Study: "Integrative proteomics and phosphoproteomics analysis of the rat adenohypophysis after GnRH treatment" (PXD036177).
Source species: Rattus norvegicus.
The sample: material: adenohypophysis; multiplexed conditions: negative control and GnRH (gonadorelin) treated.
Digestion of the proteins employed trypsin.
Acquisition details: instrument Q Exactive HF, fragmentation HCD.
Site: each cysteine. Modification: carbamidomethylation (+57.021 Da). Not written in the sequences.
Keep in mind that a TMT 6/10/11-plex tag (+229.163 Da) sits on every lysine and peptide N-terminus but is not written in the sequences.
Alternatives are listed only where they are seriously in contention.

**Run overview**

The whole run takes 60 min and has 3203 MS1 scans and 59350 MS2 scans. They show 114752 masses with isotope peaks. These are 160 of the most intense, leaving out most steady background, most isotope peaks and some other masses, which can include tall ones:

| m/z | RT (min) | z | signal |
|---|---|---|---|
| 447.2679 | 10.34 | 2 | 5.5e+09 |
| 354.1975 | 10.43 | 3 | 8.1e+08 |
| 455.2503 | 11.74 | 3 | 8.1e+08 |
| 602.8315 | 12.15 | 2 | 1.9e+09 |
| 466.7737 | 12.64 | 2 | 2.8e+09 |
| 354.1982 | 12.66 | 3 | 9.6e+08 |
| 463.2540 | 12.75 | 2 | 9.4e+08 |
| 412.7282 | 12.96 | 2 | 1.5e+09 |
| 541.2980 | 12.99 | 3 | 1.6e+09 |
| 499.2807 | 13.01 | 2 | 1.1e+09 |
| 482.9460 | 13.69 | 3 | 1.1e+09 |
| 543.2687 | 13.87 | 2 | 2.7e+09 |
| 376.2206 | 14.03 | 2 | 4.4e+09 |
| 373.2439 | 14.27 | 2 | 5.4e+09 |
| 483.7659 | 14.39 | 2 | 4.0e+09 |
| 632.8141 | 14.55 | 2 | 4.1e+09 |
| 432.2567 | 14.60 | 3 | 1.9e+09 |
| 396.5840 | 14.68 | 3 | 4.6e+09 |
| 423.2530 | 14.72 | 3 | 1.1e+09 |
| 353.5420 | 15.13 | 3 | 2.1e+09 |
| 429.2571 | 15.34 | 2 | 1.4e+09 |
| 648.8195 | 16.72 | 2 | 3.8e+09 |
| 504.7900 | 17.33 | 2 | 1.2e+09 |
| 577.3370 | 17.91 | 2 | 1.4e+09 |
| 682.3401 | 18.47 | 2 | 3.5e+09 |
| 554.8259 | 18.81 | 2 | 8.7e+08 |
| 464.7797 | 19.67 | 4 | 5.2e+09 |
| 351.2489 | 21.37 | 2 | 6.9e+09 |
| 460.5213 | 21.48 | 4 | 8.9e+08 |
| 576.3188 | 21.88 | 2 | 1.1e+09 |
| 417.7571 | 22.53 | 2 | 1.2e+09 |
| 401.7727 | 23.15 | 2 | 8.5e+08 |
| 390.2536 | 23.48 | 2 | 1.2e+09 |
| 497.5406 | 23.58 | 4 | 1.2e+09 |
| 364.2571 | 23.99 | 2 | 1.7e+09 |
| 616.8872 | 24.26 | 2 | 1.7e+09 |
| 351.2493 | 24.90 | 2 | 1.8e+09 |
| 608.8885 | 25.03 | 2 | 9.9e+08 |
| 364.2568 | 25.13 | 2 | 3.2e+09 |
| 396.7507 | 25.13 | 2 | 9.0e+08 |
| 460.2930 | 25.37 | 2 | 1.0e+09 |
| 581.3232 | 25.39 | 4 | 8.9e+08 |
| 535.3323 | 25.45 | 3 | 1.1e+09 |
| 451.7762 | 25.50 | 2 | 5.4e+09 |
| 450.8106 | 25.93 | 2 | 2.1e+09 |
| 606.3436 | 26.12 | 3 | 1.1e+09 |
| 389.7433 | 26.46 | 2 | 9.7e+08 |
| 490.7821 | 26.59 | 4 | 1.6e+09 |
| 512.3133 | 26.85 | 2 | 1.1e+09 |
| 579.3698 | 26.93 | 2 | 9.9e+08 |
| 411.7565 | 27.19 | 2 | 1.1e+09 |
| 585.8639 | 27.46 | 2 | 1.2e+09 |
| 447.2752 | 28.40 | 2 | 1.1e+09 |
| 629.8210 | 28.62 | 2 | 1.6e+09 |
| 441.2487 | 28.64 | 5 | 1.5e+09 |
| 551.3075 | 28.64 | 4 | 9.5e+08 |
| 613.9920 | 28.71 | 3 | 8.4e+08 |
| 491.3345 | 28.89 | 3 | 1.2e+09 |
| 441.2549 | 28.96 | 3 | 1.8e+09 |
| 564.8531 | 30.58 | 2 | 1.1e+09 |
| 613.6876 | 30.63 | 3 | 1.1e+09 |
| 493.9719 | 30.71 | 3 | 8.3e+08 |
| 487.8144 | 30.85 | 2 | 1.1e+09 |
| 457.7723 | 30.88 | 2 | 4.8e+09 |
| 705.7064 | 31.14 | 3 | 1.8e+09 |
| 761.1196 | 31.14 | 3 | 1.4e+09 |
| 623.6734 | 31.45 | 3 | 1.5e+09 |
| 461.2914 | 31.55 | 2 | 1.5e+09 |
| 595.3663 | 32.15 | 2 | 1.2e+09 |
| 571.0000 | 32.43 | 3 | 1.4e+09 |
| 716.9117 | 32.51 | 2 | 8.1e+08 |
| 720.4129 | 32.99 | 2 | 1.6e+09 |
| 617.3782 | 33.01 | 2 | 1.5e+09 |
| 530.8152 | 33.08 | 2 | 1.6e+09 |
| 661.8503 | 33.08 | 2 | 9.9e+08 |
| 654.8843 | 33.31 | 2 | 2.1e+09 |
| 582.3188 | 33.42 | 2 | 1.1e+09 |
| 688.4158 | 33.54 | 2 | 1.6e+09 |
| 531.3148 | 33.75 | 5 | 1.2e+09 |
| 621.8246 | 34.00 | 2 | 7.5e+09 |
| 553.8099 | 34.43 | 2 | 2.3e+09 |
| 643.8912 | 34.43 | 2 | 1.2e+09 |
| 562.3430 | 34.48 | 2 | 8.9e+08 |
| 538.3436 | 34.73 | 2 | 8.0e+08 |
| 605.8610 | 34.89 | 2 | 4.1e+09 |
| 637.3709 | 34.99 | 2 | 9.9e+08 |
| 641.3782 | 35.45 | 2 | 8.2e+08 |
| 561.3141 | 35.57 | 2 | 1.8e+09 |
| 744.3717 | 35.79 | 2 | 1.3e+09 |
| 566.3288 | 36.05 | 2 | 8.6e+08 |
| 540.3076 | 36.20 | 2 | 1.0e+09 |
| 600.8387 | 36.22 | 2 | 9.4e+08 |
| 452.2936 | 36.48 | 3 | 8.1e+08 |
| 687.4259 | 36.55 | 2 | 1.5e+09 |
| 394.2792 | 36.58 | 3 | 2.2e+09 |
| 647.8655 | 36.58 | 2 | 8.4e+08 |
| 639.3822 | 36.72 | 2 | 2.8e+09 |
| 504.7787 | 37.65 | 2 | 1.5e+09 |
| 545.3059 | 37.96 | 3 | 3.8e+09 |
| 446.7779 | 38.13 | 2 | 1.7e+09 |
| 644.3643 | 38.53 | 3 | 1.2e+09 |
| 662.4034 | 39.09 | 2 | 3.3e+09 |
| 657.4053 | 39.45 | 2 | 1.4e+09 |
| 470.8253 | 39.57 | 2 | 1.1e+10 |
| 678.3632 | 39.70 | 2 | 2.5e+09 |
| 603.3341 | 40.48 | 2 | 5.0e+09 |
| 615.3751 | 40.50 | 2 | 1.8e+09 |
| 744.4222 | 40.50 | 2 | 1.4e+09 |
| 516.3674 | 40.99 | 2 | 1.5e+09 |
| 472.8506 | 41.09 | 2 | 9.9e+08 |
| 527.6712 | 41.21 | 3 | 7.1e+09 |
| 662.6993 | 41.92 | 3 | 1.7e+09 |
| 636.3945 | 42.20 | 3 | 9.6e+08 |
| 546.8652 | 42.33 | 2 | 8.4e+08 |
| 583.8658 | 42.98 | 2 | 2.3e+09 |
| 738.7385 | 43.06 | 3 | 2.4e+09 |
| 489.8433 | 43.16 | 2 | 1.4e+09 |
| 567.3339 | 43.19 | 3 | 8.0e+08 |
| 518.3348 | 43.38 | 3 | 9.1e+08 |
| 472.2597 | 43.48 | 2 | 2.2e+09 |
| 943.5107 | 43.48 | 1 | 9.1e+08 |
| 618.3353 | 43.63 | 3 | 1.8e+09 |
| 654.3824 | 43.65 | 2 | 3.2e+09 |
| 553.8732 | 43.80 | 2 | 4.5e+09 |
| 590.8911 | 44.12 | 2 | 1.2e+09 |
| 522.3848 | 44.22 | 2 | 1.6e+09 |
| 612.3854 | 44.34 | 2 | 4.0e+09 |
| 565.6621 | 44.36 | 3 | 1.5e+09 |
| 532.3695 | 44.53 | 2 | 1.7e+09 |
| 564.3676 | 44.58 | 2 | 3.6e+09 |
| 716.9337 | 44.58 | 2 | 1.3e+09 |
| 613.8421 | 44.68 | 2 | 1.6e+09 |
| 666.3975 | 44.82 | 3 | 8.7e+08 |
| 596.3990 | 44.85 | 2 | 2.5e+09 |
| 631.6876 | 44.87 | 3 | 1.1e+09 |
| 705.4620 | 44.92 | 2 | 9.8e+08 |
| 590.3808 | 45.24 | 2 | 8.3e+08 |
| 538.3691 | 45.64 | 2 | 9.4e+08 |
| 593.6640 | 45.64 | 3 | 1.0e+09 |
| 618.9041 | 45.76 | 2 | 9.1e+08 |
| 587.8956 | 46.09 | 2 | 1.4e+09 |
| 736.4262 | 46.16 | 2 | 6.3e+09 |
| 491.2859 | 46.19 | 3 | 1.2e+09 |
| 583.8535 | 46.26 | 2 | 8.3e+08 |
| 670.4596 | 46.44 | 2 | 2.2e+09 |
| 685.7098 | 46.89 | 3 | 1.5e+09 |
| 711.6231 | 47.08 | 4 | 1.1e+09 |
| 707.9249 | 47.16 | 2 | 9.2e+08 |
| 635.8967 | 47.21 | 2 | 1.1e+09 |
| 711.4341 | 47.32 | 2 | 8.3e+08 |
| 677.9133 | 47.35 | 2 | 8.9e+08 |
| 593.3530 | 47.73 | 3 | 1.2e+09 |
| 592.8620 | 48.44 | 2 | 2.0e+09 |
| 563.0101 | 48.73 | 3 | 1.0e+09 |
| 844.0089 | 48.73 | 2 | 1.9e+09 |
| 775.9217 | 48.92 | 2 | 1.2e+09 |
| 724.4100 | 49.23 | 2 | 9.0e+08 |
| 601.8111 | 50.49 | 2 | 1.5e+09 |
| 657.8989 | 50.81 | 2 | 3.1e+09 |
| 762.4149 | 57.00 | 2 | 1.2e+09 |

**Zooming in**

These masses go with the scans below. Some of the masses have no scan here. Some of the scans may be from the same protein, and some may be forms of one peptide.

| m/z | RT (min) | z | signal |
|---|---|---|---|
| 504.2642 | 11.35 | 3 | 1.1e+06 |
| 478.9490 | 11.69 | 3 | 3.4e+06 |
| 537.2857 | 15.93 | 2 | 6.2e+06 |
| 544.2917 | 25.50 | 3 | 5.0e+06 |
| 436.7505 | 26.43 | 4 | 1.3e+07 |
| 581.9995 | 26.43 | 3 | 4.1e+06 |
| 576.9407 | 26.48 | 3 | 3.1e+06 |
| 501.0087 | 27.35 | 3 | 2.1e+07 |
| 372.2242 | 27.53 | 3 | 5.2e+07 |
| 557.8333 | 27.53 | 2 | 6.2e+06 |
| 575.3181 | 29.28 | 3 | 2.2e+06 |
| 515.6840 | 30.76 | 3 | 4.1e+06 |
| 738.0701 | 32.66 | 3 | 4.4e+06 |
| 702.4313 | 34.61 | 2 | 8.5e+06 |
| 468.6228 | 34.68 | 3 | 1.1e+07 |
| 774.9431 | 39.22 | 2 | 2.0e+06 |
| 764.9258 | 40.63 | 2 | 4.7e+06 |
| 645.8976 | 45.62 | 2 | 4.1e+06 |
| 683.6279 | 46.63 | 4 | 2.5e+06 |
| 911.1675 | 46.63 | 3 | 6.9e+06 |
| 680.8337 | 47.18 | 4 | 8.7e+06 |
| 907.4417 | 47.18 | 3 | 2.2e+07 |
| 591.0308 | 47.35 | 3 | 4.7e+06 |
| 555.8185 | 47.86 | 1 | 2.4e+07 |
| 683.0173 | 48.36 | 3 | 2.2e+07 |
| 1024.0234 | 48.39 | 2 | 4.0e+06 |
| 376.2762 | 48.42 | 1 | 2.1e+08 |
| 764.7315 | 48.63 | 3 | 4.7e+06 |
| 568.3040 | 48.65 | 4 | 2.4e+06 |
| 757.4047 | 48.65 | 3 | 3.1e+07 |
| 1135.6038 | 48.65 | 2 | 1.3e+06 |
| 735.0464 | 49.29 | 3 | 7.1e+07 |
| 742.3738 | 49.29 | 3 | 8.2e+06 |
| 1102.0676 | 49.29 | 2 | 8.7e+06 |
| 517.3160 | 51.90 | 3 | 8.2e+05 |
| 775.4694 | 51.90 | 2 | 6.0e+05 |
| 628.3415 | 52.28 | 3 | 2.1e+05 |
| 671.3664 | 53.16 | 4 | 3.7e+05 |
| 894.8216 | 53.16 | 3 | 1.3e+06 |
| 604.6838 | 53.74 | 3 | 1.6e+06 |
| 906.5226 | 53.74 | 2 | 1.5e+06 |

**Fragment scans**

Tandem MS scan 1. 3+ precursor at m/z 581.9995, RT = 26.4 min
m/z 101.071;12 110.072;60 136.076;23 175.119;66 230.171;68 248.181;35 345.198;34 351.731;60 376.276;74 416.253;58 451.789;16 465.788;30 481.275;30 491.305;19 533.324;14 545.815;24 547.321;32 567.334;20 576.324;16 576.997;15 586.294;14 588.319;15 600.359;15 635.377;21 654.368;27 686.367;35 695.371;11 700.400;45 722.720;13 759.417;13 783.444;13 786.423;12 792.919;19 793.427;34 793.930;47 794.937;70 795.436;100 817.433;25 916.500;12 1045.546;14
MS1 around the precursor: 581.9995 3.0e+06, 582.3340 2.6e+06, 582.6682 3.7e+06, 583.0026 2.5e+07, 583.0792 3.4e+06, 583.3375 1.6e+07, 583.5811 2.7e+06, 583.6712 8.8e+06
Proposed peptide: DPLIDKEHYR
Conf.: 90%
Alternative assignments: none close
Annotated peaks: 110.072 (H immonium), 136.076 (Y immonium), 175.119 (y1), 230.171 (whole tag), 345.198 (b1), 481.275 (y5++), 576.324 (prec-NH3+++), 635.377 (b7++), 700.400 (y9++), 783.444 (b5)

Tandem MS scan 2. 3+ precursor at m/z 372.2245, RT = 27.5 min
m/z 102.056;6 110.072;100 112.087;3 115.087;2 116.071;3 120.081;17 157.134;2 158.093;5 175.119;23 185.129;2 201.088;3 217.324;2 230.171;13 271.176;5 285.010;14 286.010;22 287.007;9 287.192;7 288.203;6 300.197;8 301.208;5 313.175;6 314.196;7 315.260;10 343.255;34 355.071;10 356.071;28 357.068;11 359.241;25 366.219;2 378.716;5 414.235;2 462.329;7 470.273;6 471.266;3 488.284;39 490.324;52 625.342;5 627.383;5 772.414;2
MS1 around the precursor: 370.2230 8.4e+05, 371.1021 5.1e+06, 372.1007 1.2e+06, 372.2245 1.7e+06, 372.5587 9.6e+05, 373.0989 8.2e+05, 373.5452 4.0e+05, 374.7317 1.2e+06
Proposed peptide: IFHEALR
Conf.: 99%
Alternative assignments: none close
Annotated peaks: 102.056 (E immonium), 110.072 (H immonium), 112.087 (R-NH3 immonium), 120.081 (F immonium), 157.134 (internal AL-CO), 158.093 (y1-NH3), 175.119 (y1), 185.129 (internal AL), 201.088 (internal EA), 230.171 (whole tag), 271.176 (y2-NH3), 288.203 (y2), 313.175 (y5++), 314.196 (b3++), 315.260 (a1), 343.255 (b1), 359.241 (y3), 366.219 (prec-H2O+++), 378.716 (b4++), 414.235 (b5++), 462.329 (a2), 470.273 (y4-H2O), 488.284 (y4), 490.324 (b2), 625.342 (y5), 627.383 (b3), 772.414 (y6)

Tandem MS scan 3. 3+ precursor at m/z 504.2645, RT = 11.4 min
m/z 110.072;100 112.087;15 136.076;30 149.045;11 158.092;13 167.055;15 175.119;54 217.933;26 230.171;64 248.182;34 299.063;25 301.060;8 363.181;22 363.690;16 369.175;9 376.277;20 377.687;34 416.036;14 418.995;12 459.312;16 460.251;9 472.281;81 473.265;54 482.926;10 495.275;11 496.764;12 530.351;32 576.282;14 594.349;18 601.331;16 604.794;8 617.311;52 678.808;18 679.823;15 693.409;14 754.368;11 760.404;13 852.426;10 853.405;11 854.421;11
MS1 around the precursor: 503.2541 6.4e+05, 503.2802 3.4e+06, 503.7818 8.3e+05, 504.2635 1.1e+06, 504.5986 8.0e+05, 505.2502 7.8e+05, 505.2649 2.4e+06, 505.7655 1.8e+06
Proposed peptide: ESGNHYAM(+15.99)K
Conf.: 95%
Alternative assignments: none close
Annotated peaks: 110.072 (H immonium), 136.076 (Y immonium), 230.171 (whole tag), 369.175 (b5-NH3++), 376.277 (y1), 377.687 (b5++), 459.312 (y2-CH4SO), 530.351 (y3-CH4SO), 594.349 (y3), 617.311 (b4), 693.409 (y4-CH4SO), 754.368 (b5)

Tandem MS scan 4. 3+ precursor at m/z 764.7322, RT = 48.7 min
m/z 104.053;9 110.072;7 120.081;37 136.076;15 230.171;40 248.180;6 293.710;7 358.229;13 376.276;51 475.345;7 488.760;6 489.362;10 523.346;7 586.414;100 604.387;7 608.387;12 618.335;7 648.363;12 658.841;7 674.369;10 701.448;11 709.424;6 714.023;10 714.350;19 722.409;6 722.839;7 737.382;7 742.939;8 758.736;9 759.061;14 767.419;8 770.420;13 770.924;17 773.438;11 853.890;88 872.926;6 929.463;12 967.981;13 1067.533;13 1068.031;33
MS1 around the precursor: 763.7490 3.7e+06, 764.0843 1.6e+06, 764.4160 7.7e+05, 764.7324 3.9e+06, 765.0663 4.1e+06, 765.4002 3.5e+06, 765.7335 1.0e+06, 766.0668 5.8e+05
Proposed peptide: QSTQVMAASMSAFDPLK, carrying a sodium ion in place of a proton (+21.982 Da) at an undetermined site
Conf.: 40%
Alternative assignments: anything else (prob. 60%)
Annotated peaks: 104.053 (M immonium), 120.081 (F immonium), 230.171 (whole tag), 293.710 (y3++), 358.229 (b1), 376.276 (y1), 489.362 (y2), 586.414 (y3), 674.369 (b4), 759.061 (prec-NH3+++), 773.438 (b5), 967.981 (y16++)

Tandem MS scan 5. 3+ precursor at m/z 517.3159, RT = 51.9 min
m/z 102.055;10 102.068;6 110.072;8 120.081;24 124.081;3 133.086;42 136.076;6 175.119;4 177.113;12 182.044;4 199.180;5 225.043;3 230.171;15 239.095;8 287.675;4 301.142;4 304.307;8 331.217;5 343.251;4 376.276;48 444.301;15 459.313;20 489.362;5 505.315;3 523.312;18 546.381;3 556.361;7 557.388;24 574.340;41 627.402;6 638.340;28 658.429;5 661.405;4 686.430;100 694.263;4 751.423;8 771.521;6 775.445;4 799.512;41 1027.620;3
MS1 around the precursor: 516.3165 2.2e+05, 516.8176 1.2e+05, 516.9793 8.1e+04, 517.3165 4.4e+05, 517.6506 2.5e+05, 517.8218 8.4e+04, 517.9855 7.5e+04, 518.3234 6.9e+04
Proposed peptide: TLLELLDM(+15.99)K
Conf.: 99%
Alternative assignments: none close
Annotated peaks: 102.055 (E immonium), 230.171 (whole tag), 331.217 (b1), 376.276 (y1), 444.301 (b2), 459.313 (y2-CH4SO), 523.312 (y2), 557.388 (b3), 574.340 (y3-CH4SO), 638.340 (y3), 686.430 (b4), 751.423 (y4), 771.521 (a5), 799.512 (b5), 1027.620 (b7)

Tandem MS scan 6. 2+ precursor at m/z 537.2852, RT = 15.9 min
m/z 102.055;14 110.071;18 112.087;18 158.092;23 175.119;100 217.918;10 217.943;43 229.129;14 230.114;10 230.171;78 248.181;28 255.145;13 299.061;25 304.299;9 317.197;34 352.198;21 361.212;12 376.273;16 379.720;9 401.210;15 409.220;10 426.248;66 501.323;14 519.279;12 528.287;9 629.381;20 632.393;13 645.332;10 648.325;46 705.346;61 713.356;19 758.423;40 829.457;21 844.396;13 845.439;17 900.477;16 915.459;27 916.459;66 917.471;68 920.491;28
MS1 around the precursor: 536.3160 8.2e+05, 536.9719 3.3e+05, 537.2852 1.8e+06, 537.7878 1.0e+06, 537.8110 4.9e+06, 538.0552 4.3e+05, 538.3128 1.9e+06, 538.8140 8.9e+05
Proposed peptide: MSAEGPPR
Conf.: 99%
Alternative assignments: none close
Annotated peaks: 102.055 (E immonium), 112.087 (R-NH3 immonium), 158.092 (y1-NH3), 175.119 (y1), 230.171 (whole tag), 255.145 (y2-NH3), 352.198 (y3-NH3), 361.212 (b1), 409.220 (y4-NH3), 426.248 (y4), 519.279 (b3), 648.325 (b4), 705.346 (b5), 713.356 (y7)

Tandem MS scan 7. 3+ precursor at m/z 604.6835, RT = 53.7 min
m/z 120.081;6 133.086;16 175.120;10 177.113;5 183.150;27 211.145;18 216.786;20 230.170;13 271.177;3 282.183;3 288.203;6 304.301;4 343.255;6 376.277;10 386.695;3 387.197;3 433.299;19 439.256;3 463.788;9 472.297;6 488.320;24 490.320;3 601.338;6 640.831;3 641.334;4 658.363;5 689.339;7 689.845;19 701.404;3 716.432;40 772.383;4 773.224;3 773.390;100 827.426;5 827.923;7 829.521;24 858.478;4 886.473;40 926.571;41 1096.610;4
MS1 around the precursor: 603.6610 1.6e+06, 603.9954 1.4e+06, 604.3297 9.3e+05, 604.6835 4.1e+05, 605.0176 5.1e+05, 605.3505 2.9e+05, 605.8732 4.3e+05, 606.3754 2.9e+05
Proposed peptide: IEEGDLPLIDSLIR
Conf.: 99%
Alternative assignments: none close
Annotated peaks: 175.120 (y1), 183.150 (internal LP-CO), 211.145 (internal LP), 230.170 (whole tag), 271.177 (y2-NH3), 288.203 (y2), 343.255 (b1), 439.256 (internal DLPL), 463.788 (y8++), 472.297 (b2), 488.320 (y4), 601.338 (b3), 658.363 (b4), 716.432 (y6), 773.390 (b5), 829.521 (y7), 858.478 (a6), 886.473 (b6), 926.571 (y8), 1096.610 (b8)

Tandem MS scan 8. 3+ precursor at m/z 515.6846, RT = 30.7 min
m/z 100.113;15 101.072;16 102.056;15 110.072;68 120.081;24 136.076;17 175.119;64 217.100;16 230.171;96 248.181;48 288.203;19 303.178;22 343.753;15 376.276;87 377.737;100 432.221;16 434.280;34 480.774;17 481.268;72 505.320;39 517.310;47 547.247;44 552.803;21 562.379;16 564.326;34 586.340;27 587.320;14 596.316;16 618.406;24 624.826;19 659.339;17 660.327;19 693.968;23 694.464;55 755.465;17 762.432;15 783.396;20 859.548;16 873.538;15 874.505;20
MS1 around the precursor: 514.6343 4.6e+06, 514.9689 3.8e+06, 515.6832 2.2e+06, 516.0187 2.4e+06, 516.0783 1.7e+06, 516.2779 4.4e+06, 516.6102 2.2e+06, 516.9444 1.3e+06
Proposed peptide: VKPSISVK
Conf.: 90%
Alternative assignments: none close
Annotated peaks: 230.171 (whole tag), 343.753 (b2++), 376.276 (y1), 562.379 (y3), 859.548 (y6)

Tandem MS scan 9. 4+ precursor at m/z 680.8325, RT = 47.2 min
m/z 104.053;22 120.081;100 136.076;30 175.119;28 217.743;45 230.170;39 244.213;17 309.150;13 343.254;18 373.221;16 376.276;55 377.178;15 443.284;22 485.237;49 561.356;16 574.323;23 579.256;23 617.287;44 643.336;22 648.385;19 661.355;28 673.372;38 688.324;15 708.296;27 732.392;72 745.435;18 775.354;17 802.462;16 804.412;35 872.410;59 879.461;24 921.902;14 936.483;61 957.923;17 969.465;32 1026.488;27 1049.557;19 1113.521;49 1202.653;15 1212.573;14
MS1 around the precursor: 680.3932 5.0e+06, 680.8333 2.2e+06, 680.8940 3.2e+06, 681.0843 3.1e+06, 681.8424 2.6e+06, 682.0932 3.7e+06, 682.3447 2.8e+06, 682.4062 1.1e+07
Proposed peptide: NVMSAFGLTDDQVSGPPSAPTEDR
Conf.: 99%
Alternative assignments: none close
Annotated peaks: 104.053 (M immonium), 120.081 (F immonium), 175.119 (y1), 230.170 (whole tag), 309.150 (y5++), 443.284 (b2), 485.237 (y9++), 574.323 (b3), 617.287 (y5), 643.336 (b4-H2O), 661.355 (b4), 688.324 (y6), 732.392 (b5), 775.354 (y7), 872.410 (y8), 879.461 (b6), 936.483 (b7), 969.465 (y9), 1026.488 (y10), 1049.557 (b8), 1113.521 (y11), 1212.573 (y12)

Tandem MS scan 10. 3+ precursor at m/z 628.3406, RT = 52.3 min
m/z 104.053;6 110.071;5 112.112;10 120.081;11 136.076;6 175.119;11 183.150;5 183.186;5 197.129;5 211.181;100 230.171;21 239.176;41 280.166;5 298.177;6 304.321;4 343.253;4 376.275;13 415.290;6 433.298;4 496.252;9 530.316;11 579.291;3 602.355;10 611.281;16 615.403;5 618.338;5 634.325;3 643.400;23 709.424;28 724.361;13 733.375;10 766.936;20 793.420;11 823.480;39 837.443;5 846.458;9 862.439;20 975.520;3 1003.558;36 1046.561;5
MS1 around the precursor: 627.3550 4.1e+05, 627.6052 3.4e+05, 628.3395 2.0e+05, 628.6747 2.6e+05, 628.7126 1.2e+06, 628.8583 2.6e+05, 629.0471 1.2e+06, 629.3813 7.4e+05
Proposed peptide: MQLMELAILN(+0.98)GTYR
Conf.: 98%
Alternative assignments: none close
Annotated peaks: 104.053 (M immonium), 136.076 (Y immonium), 175.119 (y1), 230.171 (whole tag), 496.252 (y4), 602.355 (b3), 611.281 (y5), 724.361 (y6), 837.443 (y7), 862.439 (b5), 975.520 (b6), 1003.558 (y9-H2O), 1046.561 (b7)

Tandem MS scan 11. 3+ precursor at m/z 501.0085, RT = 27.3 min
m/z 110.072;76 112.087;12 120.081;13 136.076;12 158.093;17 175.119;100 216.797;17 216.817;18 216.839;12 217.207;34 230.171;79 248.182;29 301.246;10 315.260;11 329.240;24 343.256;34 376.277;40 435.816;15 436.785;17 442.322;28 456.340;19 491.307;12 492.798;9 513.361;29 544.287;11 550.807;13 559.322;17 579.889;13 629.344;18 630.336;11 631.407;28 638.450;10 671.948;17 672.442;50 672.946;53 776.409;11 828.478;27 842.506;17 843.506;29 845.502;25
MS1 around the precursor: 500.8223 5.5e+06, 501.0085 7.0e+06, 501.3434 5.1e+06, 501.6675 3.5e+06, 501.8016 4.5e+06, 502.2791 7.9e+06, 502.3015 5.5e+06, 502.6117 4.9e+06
Proposed peptide: LAVKPGTK
Conf.: 95%
Alternative assignments: none close
Annotated peaks: 230.171 (whole tag), 315.260 (a1), 343.256 (b1), 376.277 (y1), 435.816 (b4++), 513.361 (b3), 579.889 (y7++), 631.407 (y4)

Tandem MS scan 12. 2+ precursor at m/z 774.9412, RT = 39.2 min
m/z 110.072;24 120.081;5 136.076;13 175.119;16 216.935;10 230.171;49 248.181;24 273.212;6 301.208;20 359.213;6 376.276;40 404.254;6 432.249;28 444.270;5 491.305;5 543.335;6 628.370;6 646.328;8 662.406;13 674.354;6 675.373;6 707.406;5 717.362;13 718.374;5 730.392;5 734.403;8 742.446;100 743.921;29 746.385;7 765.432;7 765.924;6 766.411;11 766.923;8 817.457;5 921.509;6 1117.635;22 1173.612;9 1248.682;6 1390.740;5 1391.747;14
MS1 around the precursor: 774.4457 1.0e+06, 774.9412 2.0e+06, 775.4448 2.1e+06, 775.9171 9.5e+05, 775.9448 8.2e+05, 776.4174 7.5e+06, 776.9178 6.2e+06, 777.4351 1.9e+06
Proposed peptide: AMPVSELTDK
Conf.: 99%
Alternative assignments: none close
Annotated peaks: 230.171 (whole tag), 273.212 (a1), 301.208 (b1), 376.276 (y1), 404.254 (a2), 432.249 (b2), 491.305 (y2), 628.370 (b4), 817.457 (y5-NH3), 921.509 (y6), 1117.635 (y8), 1173.612 (b9), 1248.682 (y9)

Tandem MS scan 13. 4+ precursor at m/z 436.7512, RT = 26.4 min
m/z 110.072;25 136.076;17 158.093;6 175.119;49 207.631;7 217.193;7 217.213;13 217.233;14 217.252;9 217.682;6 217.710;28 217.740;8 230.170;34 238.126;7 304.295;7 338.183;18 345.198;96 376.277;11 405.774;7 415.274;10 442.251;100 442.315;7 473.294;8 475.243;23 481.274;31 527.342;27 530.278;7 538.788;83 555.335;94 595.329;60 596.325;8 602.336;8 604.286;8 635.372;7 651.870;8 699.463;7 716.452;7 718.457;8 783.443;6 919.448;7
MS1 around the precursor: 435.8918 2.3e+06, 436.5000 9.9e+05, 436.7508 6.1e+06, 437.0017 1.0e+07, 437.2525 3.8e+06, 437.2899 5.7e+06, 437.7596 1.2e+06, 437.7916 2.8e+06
The same neutral mass as scan 1, in a different charge state and at about the same time. The peaks in common include scan 1's b1, b5, b7++, y1 and y5++.
Proposed peptide: DPLIDKEHYR
Conf.: 99%
Alternative assignments: none close
Annotated peaks: 110.072 (H immonium), 136.076 (Y immonium), 158.093 (y1-NH3), 175.119 (y1), 230.170 (whole tag), 238.126 (y3++), 338.183 (y2), 345.198 (b1), 442.251 (b2), 473.294 (internal DK), 475.243 (y3), 481.274 (y5++), 527.342 (a3), 530.278 (y6-NH3++), 538.788 (y6++), 555.335 (b3), 595.329 (y7++), 602.336 (internal DKE), 604.286 (y4), 635.372 (b7++), 651.870 (y8++), 699.463 (internal LIDK), 783.443 (b5)

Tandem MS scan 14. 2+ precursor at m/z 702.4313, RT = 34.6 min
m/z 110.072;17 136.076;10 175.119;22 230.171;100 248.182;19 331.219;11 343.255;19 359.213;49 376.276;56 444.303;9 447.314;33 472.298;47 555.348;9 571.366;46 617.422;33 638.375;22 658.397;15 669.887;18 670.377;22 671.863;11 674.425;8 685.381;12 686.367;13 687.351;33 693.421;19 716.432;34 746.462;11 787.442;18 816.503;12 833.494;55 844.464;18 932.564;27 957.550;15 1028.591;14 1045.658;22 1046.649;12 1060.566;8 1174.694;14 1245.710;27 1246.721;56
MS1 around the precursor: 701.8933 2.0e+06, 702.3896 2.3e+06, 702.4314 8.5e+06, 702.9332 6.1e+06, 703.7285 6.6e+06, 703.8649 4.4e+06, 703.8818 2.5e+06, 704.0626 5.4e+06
Proposed peptide: ELVSEGIAK
Conf.: 99%
Alternative assignments: none close
Annotated peaks: 230.171 (whole tag), 331.219 (a1), 359.213 (b1), 376.276 (y1), 444.303 (a2), 447.314 (y2), 472.298 (b2), 571.366 (b3), 617.422 (y4), 658.397 (b4), 693.421 (prec-H2O++), 746.462 (y5), 787.442 (b5), 833.494 (y6), 844.464 (b6), 932.564 (y7), 957.550 (b7), 1028.591 (b8), 1045.658 (y8)

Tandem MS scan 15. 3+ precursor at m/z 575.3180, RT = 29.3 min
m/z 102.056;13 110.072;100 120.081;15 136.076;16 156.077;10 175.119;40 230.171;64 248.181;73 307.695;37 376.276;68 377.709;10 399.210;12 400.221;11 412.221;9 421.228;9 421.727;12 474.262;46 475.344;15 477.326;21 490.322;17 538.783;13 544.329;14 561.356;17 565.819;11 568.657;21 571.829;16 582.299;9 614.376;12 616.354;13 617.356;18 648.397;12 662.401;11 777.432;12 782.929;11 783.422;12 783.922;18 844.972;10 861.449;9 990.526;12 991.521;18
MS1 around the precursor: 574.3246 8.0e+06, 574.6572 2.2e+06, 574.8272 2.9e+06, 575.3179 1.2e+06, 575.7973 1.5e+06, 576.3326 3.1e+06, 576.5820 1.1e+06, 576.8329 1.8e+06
Proposed peptide: RLDFADESANK
Conf.: 99%
Alternative assignments: none close
Annotated peaks: 102.056 (E immonium), 120.081 (F immonium), 230.171 (whole tag), 307.695 (b3++), 376.276 (y1), 474.262 (b6++), 490.322 (y2), 538.783 (b7++), 544.329 (y3-NH3), 561.356 (y3), 582.299 (b8++), 777.432 (y5)

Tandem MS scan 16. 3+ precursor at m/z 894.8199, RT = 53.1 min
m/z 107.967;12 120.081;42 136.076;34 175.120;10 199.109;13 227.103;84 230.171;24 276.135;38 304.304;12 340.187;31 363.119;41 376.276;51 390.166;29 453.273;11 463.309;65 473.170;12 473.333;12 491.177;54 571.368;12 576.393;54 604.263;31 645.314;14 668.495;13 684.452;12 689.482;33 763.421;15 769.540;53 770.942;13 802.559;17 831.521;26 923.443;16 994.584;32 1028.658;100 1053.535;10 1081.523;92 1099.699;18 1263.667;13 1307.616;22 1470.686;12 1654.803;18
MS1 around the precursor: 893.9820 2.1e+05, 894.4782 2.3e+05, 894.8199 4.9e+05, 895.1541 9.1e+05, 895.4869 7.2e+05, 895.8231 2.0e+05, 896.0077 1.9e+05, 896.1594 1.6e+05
Proposed peptide: TW(+31.99)TLCGTPEYLAPEIILSK
Conf.: 85%
Alternative assignments: anything else (prob. 15%)
Annotated peaks: 136.076 (Y immonium), 199.109 (internal TP), 227.103 (internal PE), 230.171 (whole tag), 340.187 (internal PEI), 376.276 (y1), 390.166 (internal PEY), 453.273 (internal PEII), 463.309 (y2), 576.393 (y3), 689.482 (y4), 763.421 (b4), 802.559 (y5), 1028.658 (y7), 1081.523 (b7), 1099.699 (y8), 1307.616 (b9), 1470.686 (b10), 1654.803 (b12)

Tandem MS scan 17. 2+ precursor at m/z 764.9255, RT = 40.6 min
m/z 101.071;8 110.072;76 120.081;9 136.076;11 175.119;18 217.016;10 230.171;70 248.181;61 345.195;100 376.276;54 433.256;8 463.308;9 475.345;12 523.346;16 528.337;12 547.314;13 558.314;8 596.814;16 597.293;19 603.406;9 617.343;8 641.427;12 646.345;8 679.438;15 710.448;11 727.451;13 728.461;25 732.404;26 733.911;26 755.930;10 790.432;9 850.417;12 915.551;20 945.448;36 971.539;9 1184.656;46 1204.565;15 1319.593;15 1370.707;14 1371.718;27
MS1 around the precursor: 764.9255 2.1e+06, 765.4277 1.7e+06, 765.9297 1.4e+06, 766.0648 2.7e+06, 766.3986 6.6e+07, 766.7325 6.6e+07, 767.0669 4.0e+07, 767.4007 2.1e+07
Proposed peptide: N(+0.98)GGVYEGVFK
Conf.: 99%
Alternative assignments: none close
Annotated peaks: 120.081 (F immonium), 136.076 (Y immonium), 230.171 (whole tag), 345.195 (b1), 376.276 (y1), 523.346 (y2), 558.314 (b4), 679.438 (y4), 755.930 (prec-H2O++), 850.417 (b6), 971.539 (y6), 1184.656 (y9)

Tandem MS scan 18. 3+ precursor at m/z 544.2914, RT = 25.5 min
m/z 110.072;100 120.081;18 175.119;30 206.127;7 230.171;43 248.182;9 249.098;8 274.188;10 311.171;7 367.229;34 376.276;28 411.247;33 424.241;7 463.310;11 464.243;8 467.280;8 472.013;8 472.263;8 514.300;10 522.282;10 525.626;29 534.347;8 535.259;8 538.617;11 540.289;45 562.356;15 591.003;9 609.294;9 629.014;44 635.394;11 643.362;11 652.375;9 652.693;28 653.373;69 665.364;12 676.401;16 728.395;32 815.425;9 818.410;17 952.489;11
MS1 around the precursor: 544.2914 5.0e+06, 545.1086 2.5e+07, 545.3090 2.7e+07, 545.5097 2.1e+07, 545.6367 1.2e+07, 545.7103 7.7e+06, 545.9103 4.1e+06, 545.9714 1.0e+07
Proposed peptide: DELSSGHNWK
Conf.: 90%
Alternative assignments: none close
Annotated peaks: 110.072 (H immonium), 230.171 (whole tag), 376.276 (y1), 535.259 (b8++), 538.617 (prec-NH3+++), 562.356 (y2), 676.401 (y3), 818.410 (b6)

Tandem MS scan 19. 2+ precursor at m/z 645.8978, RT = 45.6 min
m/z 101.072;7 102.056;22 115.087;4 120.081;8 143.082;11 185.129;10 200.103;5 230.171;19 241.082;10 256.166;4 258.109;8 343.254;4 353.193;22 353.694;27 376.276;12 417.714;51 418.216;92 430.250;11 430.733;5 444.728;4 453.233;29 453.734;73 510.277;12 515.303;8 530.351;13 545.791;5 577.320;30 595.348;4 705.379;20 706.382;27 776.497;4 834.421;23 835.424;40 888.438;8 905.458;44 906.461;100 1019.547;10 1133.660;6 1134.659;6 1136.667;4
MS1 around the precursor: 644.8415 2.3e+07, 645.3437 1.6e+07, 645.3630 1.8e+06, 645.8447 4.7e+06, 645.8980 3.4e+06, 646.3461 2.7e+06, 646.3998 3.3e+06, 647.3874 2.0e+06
Proposed peptide: LGDIMGVK
Conf.: 85%
Alternative assignments: anything else (prob. 15%)
Annotated peaks: 230.171 (whole tag), 343.254 (b1), 376.276 (y1), 515.303 (b3), 776.497 (y5)

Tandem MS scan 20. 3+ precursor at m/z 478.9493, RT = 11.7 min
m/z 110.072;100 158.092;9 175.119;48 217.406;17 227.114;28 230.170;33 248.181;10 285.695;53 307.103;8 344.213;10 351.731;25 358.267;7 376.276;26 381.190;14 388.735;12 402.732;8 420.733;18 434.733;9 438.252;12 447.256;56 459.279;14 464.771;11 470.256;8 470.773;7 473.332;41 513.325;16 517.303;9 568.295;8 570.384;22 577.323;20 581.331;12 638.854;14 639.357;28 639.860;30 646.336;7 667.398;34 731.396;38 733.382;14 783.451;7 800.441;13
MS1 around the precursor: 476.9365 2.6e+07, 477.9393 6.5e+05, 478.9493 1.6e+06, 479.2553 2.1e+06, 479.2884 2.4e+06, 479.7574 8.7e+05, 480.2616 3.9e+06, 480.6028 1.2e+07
Proposed peptide: KDTTEQVR
Conf.: 90%
Alternative assignments: none close
Annotated peaks: 158.092 (y1-NH3), 175.119 (y1), 230.170 (whole tag), 351.731 (b2++), 517.303 (b5++), 581.331 (b6++), 733.382 (y6)

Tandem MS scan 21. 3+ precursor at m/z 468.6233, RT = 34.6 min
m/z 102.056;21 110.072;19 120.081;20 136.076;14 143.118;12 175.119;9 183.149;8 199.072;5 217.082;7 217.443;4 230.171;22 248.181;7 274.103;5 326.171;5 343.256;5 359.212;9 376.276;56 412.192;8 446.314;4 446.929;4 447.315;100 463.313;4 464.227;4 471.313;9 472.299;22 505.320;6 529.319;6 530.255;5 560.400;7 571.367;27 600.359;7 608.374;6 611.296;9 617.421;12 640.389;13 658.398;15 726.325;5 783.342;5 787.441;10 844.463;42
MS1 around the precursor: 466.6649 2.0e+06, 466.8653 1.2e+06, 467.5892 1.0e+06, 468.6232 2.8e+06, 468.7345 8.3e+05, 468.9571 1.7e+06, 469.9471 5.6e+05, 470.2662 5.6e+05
Same neutral mass as scan 14, at another charge and at about the same time. The peaks in common include scan 14's b2, b3, b4, b5, b6, y1, y2 and y4.
Proposed peptide: ELVSEGIAK
Conf.: 99%
Alternative assignments: none close
Annotated peaks: 102.056 (E immonium), 199.072 (internal SE-H2O), 217.082 (internal SE), 230.171 (whole tag), 274.103 (internal SEG), 359.212 (b1), 376.276 (y1), 447.315 (y2), 472.299 (b2), 560.400 (y3), 571.367 (b3), 617.421 (y4), 640.389 (b4-H2O), 658.398 (b4), 787.441 (b5), 844.463 (b6)

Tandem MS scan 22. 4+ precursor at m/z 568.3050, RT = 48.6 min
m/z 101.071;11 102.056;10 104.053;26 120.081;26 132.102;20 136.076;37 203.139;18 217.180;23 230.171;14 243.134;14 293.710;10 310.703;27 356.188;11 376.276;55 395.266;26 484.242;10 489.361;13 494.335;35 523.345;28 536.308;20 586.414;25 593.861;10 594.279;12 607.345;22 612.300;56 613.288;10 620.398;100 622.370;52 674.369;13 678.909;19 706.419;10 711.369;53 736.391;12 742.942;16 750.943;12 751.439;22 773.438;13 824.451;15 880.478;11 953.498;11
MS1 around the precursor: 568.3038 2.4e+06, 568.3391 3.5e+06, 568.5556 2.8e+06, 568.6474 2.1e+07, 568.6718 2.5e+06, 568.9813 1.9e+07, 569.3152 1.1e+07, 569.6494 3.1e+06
Proposed peptide: QSTQVMAASMSAFDPLK
Conf.: 90%
Alternative assignments: none close
Annotated peaks: 101.071 (Q immonium), 104.053 (M immonium), 120.081 (F immonium), 230.171 (whole tag), 293.710 (y3++), 376.276 (y1), 489.361 (y2), 586.414 (y3), 674.369 (b4), 773.438 (b5)

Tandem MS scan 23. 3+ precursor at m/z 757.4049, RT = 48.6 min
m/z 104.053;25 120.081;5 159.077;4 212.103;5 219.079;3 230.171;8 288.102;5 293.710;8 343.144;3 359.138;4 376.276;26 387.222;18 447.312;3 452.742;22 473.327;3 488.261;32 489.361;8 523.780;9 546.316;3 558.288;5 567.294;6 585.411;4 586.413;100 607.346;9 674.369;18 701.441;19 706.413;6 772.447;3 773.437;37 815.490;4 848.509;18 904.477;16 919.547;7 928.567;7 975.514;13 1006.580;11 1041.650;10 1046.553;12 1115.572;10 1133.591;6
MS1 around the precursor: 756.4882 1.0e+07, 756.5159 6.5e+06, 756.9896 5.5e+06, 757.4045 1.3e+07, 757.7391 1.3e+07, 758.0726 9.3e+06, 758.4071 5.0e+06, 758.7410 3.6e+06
The same neutral mass as scan 22, in a different charge state and at about the same time. Shared peaks include that scan's b4, b5, y1, y2, y3 and y3++.
Proposed peptide: QSTQVMAASMSAFDPLK
Conf.: 99%
Alternative assignments: none close
Annotated peaks: 104.053 (M immonium), 120.081 (F immonium), 159.077 (internal AS), 219.079 (internal SM), 230.171 (whole tag), 293.710 (y3++), 376.276 (y1), 489.361 (y2), 586.413 (y3), 674.369 (b4), 701.441 (y4), 773.437 (b5), 848.509 (y5), 904.477 (b6), 919.547 (y6), 975.514 (b7), 1006.580 (y7), 1046.553 (b8), 1115.572 (b9-H2O), 1133.591 (b9)

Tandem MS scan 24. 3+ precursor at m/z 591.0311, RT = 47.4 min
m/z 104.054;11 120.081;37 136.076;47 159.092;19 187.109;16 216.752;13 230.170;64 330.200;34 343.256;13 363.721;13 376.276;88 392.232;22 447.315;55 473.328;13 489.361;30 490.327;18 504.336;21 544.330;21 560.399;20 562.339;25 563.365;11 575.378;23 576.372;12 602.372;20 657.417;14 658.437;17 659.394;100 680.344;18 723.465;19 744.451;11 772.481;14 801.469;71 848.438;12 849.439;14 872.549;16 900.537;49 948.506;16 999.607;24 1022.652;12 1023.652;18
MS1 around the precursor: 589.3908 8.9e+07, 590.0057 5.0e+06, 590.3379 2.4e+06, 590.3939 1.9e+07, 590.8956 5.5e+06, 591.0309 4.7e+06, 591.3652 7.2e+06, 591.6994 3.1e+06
Proposed peptide: SINISGVVLPDAK
Conf.: 98%
Alternative assignments: none close
Annotated peaks: 230.170 (whole tag), 330.200 (y4++), 376.276 (y1), 447.315 (y2), 544.330 (b3), 562.339 (y3), 657.417 (b4), 659.394 (y4), 744.451 (b5), 772.481 (y5), 801.469 (b6), 900.537 (b7), 999.607 (b8)

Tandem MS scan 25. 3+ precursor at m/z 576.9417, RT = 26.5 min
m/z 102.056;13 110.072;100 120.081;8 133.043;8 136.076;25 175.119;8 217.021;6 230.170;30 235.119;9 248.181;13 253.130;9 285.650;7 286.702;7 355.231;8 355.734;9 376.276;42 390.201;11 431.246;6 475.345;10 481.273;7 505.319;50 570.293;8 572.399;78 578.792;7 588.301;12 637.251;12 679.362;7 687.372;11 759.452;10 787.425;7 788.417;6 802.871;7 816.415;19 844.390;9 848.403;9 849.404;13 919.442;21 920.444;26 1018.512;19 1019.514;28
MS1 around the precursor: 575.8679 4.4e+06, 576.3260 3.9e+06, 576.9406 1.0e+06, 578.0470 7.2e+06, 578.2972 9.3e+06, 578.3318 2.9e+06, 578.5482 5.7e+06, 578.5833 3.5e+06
Proposed peptide: CPTVEYICSHPH
Conf.: 80%
Alternative assignments: anything else (prob. 20%)
Annotated peaks: 102.056 (E immonium), 110.072 (H immonium), 133.043 (C(cam) immonium), 136.076 (Y immonium), 230.170 (whole tag), 235.119 (y2-H2O), 253.130 (y2), 390.201 (b1), 570.293 (b3-H2O), 588.301 (b3), 637.251 (y5), 687.372 (b4), 788.417 (a5), 816.415 (b5)

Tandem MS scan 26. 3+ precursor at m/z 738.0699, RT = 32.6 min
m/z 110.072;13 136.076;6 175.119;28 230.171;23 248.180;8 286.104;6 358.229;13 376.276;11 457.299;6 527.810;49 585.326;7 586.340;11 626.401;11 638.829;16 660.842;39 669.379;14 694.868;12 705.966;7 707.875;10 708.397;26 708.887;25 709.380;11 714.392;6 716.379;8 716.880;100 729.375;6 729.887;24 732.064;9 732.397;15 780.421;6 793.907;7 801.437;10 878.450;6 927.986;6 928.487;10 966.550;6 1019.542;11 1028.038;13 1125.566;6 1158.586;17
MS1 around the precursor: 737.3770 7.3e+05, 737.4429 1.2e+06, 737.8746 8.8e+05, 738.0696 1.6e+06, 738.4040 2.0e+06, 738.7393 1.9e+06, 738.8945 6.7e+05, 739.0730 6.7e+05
Proposed peptide: QVEAGSLEDAGSGRPQLLR
Conf.: 99%
Alternative assignments: none close
Annotated peaks: 175.119 (y1), 230.171 (whole tag), 358.229 (b1), 457.299 (b2), 527.810 (y10++), 585.326 (y11++), 586.340 (b3), 626.401 (y5), 714.392 (b5), 732.064 (prec-H2O+++), 732.397 (prec-NH3+++), 793.907 (b14++), 801.437 (b6), 878.450 (y17++), 927.986 (y18++), 928.487 (y18++ 13C), 966.550 (y9-NH3), 1019.542 (b18++), 1158.586 (b9)

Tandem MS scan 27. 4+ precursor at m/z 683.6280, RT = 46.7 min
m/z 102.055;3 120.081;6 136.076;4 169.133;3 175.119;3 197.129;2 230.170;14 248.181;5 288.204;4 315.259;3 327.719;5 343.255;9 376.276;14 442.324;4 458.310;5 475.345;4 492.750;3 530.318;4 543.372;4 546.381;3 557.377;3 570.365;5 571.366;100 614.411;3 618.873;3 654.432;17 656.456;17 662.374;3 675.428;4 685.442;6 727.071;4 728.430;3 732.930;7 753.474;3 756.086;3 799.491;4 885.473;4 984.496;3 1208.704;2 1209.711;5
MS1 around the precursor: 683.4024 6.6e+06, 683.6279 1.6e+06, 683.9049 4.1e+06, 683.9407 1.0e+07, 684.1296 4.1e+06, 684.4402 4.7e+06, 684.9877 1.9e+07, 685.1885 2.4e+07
Proposed peptide: KFYPLEIDYGQDEEAVK
Conf.: 90%
Alternative assignments: none close
Annotated peaks: 102.055 (E immonium), 120.081 (F immonium), 136.076 (Y immonium), 230.170 (whole tag), 376.276 (y1), 475.345 (y2), 546.381 (y3), 618.873 (b6++), 675.428 (y4), 732.930 (b8++)

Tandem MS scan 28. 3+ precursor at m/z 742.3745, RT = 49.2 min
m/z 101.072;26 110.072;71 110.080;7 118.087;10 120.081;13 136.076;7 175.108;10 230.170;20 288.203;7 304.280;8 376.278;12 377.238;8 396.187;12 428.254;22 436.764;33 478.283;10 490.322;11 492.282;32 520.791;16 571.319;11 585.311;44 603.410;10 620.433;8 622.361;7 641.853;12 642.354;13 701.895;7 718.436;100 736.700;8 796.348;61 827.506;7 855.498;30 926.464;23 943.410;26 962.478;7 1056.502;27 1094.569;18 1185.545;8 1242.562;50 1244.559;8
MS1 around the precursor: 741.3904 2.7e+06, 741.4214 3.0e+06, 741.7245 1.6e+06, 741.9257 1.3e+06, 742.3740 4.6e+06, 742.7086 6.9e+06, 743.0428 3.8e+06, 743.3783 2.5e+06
Proposed peptide: FLLDHQGELFPSTDAQGV + a sodium ion in place of a proton (+21.982 Da) (site open)
Conf.: 90%
Alternative assignments: none close
Annotated peaks: 101.072 (Q immonium), 110.072 (H immonium), 118.087 (y1), 120.081 (F immonium), 175.108 (y2), 230.170 (whole tag), 377.238 (b1), 428.254 (b5++), 490.322 (b2), 492.282 (b6++), 520.791 (b7++), 585.311 (b8++), 603.410 (b3), 641.853 (b9++), 642.354 (b9++ 13C), 718.436 (b4), 736.700 (prec-NH3+++), 796.348 (y8), 827.506 (a5), 855.498 (b5), 926.464 (b14++), 943.410 (y9), 1056.502 (y10), 1185.545 (y11), 1242.562 (y12)

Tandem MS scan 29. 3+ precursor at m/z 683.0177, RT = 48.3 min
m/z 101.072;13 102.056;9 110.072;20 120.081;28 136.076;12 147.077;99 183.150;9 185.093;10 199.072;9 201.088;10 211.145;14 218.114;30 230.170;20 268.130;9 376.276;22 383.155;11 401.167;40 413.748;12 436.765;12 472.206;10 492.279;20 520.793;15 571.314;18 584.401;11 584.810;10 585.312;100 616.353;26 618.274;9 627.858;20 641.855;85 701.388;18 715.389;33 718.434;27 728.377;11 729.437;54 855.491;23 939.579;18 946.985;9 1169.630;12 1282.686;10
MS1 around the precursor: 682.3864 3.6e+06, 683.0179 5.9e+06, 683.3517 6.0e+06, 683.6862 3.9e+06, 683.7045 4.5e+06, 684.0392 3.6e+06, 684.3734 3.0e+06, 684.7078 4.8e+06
Relative to scan 28, the neutral mass is about 178.07 Da lighter. Recurring here: that scan's b4, b5, b6++, b7++, b8++ and b9++. Moved by the same mass: scan 28's y8 to 618.274 (y6 here).
Proposed peptide: FLLDHQGELFPSTDAQ
Conf.: 99%
Alternative assignments: none close
Annotated peaks: 101.072 (Q immonium), 102.056 (E immonium), 110.072 (H immonium), 120.081 (F immonium), 147.077 (y1), 185.093 (internal PS), 201.088 (y2-NH3), 218.114 (y2), 230.170 (whole tag), 401.167 (internal PSTD), 472.206 (internal PSTDA), 492.279 (b6++), 520.793 (b7++), 585.312 (b8++), 618.274 (y6), 641.855 (b9++), 715.389 (b10++), 718.434 (b4), 855.491 (b5)

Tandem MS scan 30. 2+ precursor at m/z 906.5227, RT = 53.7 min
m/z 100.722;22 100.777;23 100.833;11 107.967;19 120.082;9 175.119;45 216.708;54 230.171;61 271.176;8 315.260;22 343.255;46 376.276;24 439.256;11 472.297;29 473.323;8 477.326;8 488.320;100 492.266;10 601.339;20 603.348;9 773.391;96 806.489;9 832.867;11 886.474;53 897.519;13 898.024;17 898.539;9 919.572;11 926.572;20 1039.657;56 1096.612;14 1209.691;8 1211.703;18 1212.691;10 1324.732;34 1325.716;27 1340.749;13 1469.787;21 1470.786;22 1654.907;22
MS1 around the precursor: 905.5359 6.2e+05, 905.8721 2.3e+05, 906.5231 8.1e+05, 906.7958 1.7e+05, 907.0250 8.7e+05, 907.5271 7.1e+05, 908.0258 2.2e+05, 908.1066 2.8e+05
The same neutral mass as scan 7, in a different charge state and at about the same time. Recurring here: scan 7's b2, b3, b5, b6, b8, y1, y4 and y8.
Proposed peptide: IEEGDLPLIDSLIR
Conf.: 99%
Alternative assignments: none close
Annotated peaks: 175.119 (y1), 230.171 (whole tag), 271.176 (y2-NH3), 315.260 (a1), 343.255 (b1), 439.256 (internal DLPL), 472.297 (b2), 488.320 (y4), 601.339 (b3), 603.348 (y5), 773.391 (b5), 886.474 (b6), 897.519 (prec-H2O++), 898.024 (prec-H2O++ 13C), 926.572 (y8), 1039.657 (y9), 1096.612 (b8), 1209.691 (b9), 1211.703 (y11), 1324.732 (b10), 1340.749 (y12), 1469.787 (y13), 1470.786 (y13 13C)

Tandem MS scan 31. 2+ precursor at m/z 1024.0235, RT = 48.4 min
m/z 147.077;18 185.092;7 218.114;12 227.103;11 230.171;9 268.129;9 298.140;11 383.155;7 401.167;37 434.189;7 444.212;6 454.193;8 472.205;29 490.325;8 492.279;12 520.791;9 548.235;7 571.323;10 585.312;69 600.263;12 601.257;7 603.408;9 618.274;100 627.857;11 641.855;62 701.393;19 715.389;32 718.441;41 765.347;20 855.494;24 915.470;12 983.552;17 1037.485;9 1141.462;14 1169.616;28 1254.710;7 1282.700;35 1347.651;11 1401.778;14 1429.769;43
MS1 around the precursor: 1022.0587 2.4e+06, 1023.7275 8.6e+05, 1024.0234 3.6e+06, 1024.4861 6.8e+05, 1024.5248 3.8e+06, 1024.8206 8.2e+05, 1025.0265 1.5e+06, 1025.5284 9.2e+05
Same neutral mass as scan 29, in a different charge state and at about the same time. Recurring here: scan 29's b4, b5, b8++, b9++, b10++, y1, y2 and y6.
Proposed peptide: FLLDHQGELFPSTDAQ
Conf.: 99%
Alternative assignments: none close
Annotated peaks: 147.077 (y1), 185.092 (internal PS), 218.114 (y2), 230.171 (whole tag), 401.167 (internal PSTD), 434.189 (y4), 472.205 (internal PSTDA), 490.325 (b2), 585.312 (b8++), 600.263 (y6-H2O), 603.408 (b3), 618.274 (y6), 641.855 (b9++), 715.389 (b10++), 718.441 (b4), 765.347 (y7), 855.494 (b5), 915.470 (b14++), 983.552 (b6), 1169.616 (b8), 1254.710 (a9), 1282.700 (b9), 1401.778 (a10), 1429.769 (b10)

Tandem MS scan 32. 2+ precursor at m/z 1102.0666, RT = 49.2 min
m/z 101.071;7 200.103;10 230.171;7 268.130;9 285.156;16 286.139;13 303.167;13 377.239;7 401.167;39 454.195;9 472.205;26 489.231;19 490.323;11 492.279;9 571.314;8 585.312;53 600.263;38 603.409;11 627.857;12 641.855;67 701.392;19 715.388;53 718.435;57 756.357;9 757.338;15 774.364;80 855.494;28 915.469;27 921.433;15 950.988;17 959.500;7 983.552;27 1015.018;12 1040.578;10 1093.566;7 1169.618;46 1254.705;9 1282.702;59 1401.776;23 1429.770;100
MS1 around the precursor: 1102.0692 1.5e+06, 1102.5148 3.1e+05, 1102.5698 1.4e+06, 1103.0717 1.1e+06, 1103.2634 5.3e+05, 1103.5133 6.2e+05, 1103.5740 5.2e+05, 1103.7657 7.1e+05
Relative to scan 28, the neutral mass is about 21.98 Da lighter. Recurring here: scan 28's b1, b2, b3, b4, b5 and b9++. Moved by the same mass, divided by the ion's charge: that scan's b14++ to 915.469, y8 to 774.364, y9 to 921.433.
Proposed peptide: FLLDHQGELFPSTDAQGV
Conf.: 99%
Alternative assignments: none close
Annotated peaks: 101.071 (Q immonium), 200.103 (internal AQ), 230.171 (whole tag), 285.156 (y3-H2O), 286.139 (y3-NH3), 303.167 (y3), 377.239 (b1), 401.167 (internal PSTD), 472.205 (y5-NH3), 489.231 (y5), 490.323 (b2), 600.263 (internal PSTDAQ), 603.409 (b3), 641.855 (b9++), 715.388 (b10++), 718.435 (b4), 756.357 (y8-H2O), 757.338 (y8-NH3), 774.364 (y8), 855.494 (b5), 915.469 (b14++), 921.433 (y9), 950.988 (b15++), 983.552 (b6), 1015.018 (b16++), 1040.578 (b7), 1169.618 (b8), 1254.705 (a9), 1282.702 (b9), 1401.776 (a10), 1429.770 (b10)

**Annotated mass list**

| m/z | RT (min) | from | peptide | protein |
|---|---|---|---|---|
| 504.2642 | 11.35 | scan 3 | ESGNHYAM(+15.99)K | Prkaca |
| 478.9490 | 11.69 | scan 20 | KDTTEQVR | Atxn2 |
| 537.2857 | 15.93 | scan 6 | MSAEGPPR | Atxn2 |
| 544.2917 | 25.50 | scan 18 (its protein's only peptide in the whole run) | DELSSGHNWK | Icam1 (rests on one peptide) |
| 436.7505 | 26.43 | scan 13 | DPLIDKEHYR | Mrps7 |
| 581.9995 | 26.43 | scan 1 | DPLIDKEHYR | Mrps7 |
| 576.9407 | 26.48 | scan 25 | CPTVEYICSHPH (uncertain) | Cab39l, if the peptide is right |
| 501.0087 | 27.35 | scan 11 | LAVKPGTK | Parp1 |
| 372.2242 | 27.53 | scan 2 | IFHEALR | Mrps7 |
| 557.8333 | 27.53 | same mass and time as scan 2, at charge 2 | IFHEALR | Mrps7 |
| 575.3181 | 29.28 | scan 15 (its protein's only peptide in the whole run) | RLDFADESANK | Zfhx3 (rests on one peptide) |
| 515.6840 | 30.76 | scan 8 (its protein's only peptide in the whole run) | VKPSISVK | Nvl (rests on one peptide) |
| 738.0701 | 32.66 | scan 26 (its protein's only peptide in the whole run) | QVEAGSLEDAGSGRPQLLR | Kank4 (rests on one peptide) |
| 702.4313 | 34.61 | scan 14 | ELVSEGIAK | Asrgl1 |
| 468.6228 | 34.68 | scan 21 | ELVSEGIAK | Asrgl1 |
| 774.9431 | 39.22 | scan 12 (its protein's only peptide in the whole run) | AMPVSELTDK | Arf5 (rests on one peptide) |
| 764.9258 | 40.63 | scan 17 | N(+0.98)GGVYEGVFK | Atxn2 |
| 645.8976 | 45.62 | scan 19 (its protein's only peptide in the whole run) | LGDIMGVK | Dhx38 (rests on one peptide) |
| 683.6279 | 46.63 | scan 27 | KFYPLEIDYGQDEEAVK | Parp1 |
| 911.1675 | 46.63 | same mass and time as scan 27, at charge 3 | KFYPLEIDYGQDEEAVK | Parp1 |
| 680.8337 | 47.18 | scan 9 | NVMSAFGLTDDQVSGPPSAPTEDR | Tfg |
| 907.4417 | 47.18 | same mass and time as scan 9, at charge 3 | NVMSAFGLTDDQVSGPPSAPTEDR | Tfg |
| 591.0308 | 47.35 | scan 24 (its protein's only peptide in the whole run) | SINISGVVLPDAK | Lgals9 (rests on one peptide) |
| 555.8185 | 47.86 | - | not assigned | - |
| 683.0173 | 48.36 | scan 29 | FLLDHQGELFPSTDAQ | Arhgap1 |
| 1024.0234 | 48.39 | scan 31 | FLLDHQGELFPSTDAQ | Arhgap1 |
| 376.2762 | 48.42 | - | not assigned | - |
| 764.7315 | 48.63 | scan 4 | QSTQVMAASMSAFDPLK with a sodium ion in place of a proton (+21.982 Da) (unlocalised) (only a guess) | Tfg, if the peptide is right |
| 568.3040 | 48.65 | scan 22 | QSTQVMAASMSAFDPLK | Tfg |
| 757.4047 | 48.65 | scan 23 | QSTQVMAASMSAFDPLK | Tfg |
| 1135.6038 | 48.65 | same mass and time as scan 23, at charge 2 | QSTQVMAASMSAFDPLK | Tfg |
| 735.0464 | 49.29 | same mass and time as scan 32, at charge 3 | FLLDHQGELFPSTDAQGV | Arhgap1 |
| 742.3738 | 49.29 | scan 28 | FLLDHQGELFPSTDAQGV with a sodium ion in place of a proton (+21.982 Da); the site is not settled | Arhgap1 |
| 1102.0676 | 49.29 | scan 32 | FLLDHQGELFPSTDAQGV | Arhgap1 |
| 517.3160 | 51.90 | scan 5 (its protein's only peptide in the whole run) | TLLELLDM(+15.99)K | Uckl1 (rests on one peptide) |
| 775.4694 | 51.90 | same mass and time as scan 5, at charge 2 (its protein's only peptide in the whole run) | TLLELLDM(+15.99)K | Uckl1 (rests on one peptide) |
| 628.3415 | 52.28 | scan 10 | MQLMELAILN(+0.98)GTYR | Qki |
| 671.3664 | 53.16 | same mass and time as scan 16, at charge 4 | TW(+31.99)TLCGTPEYLAPEIILSK | Prkaca (or a close relative) |
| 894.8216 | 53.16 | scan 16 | TW(+31.99)TLCGTPEYLAPEIILSK | Prkaca (or a close relative) |
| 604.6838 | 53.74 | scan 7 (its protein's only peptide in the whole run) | IEEGDLPLIDSLIR | Saal1 (rests on one peptide) |
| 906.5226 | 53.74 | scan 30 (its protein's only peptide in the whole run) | IEEGDLPLIDSLIR | Saal1 (rests on one peptide) |

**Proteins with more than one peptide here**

- Scans 1, 2 and 13: 2 peptides of Small ribosomal subunit protein uS7m (Mrps7, Q5I0K8). These scans cover residues 43-52 and 144-150 of its 242 residues.
- Scans 3 and 16: 2 peptides of cAMP-dependent protein kinase catalytic subunit alpha (Prkaca, P27791). These scans cover residues 65-73 and 196-214 of its 351 residues. 1 of the peptides could also come from a close relative.
- Scans 6, 17 and 20: 3 peptides of Ataxin 2 (Atxn2, A0A8I5ZRB2). These scans cover residues 387-396, 716-723 and 1004-1011 of its 1417 residues.
- Scans 9, 22 and 23: 2 peptides of RCG52996, isoform CRA_a (Tfg, Q6AYR1). These scans cover residues 157-173 and 181-204 of its 398 residues. Scan 4 may belong here too.
- Scans 11 and 27: 2 peptides of Poly [ADP-ribose] polymerase 1 (Parp1, P27008). These scans cover residues 637-653 and 655-662 of its 1014 residues.
- Scans 28, 29, 31 and 32: 2 peptides of Rho GTPase activating protein 1 (Arhgap1, A0A0G2JYR5). These scans cover residues 518-535 of its 535 residues.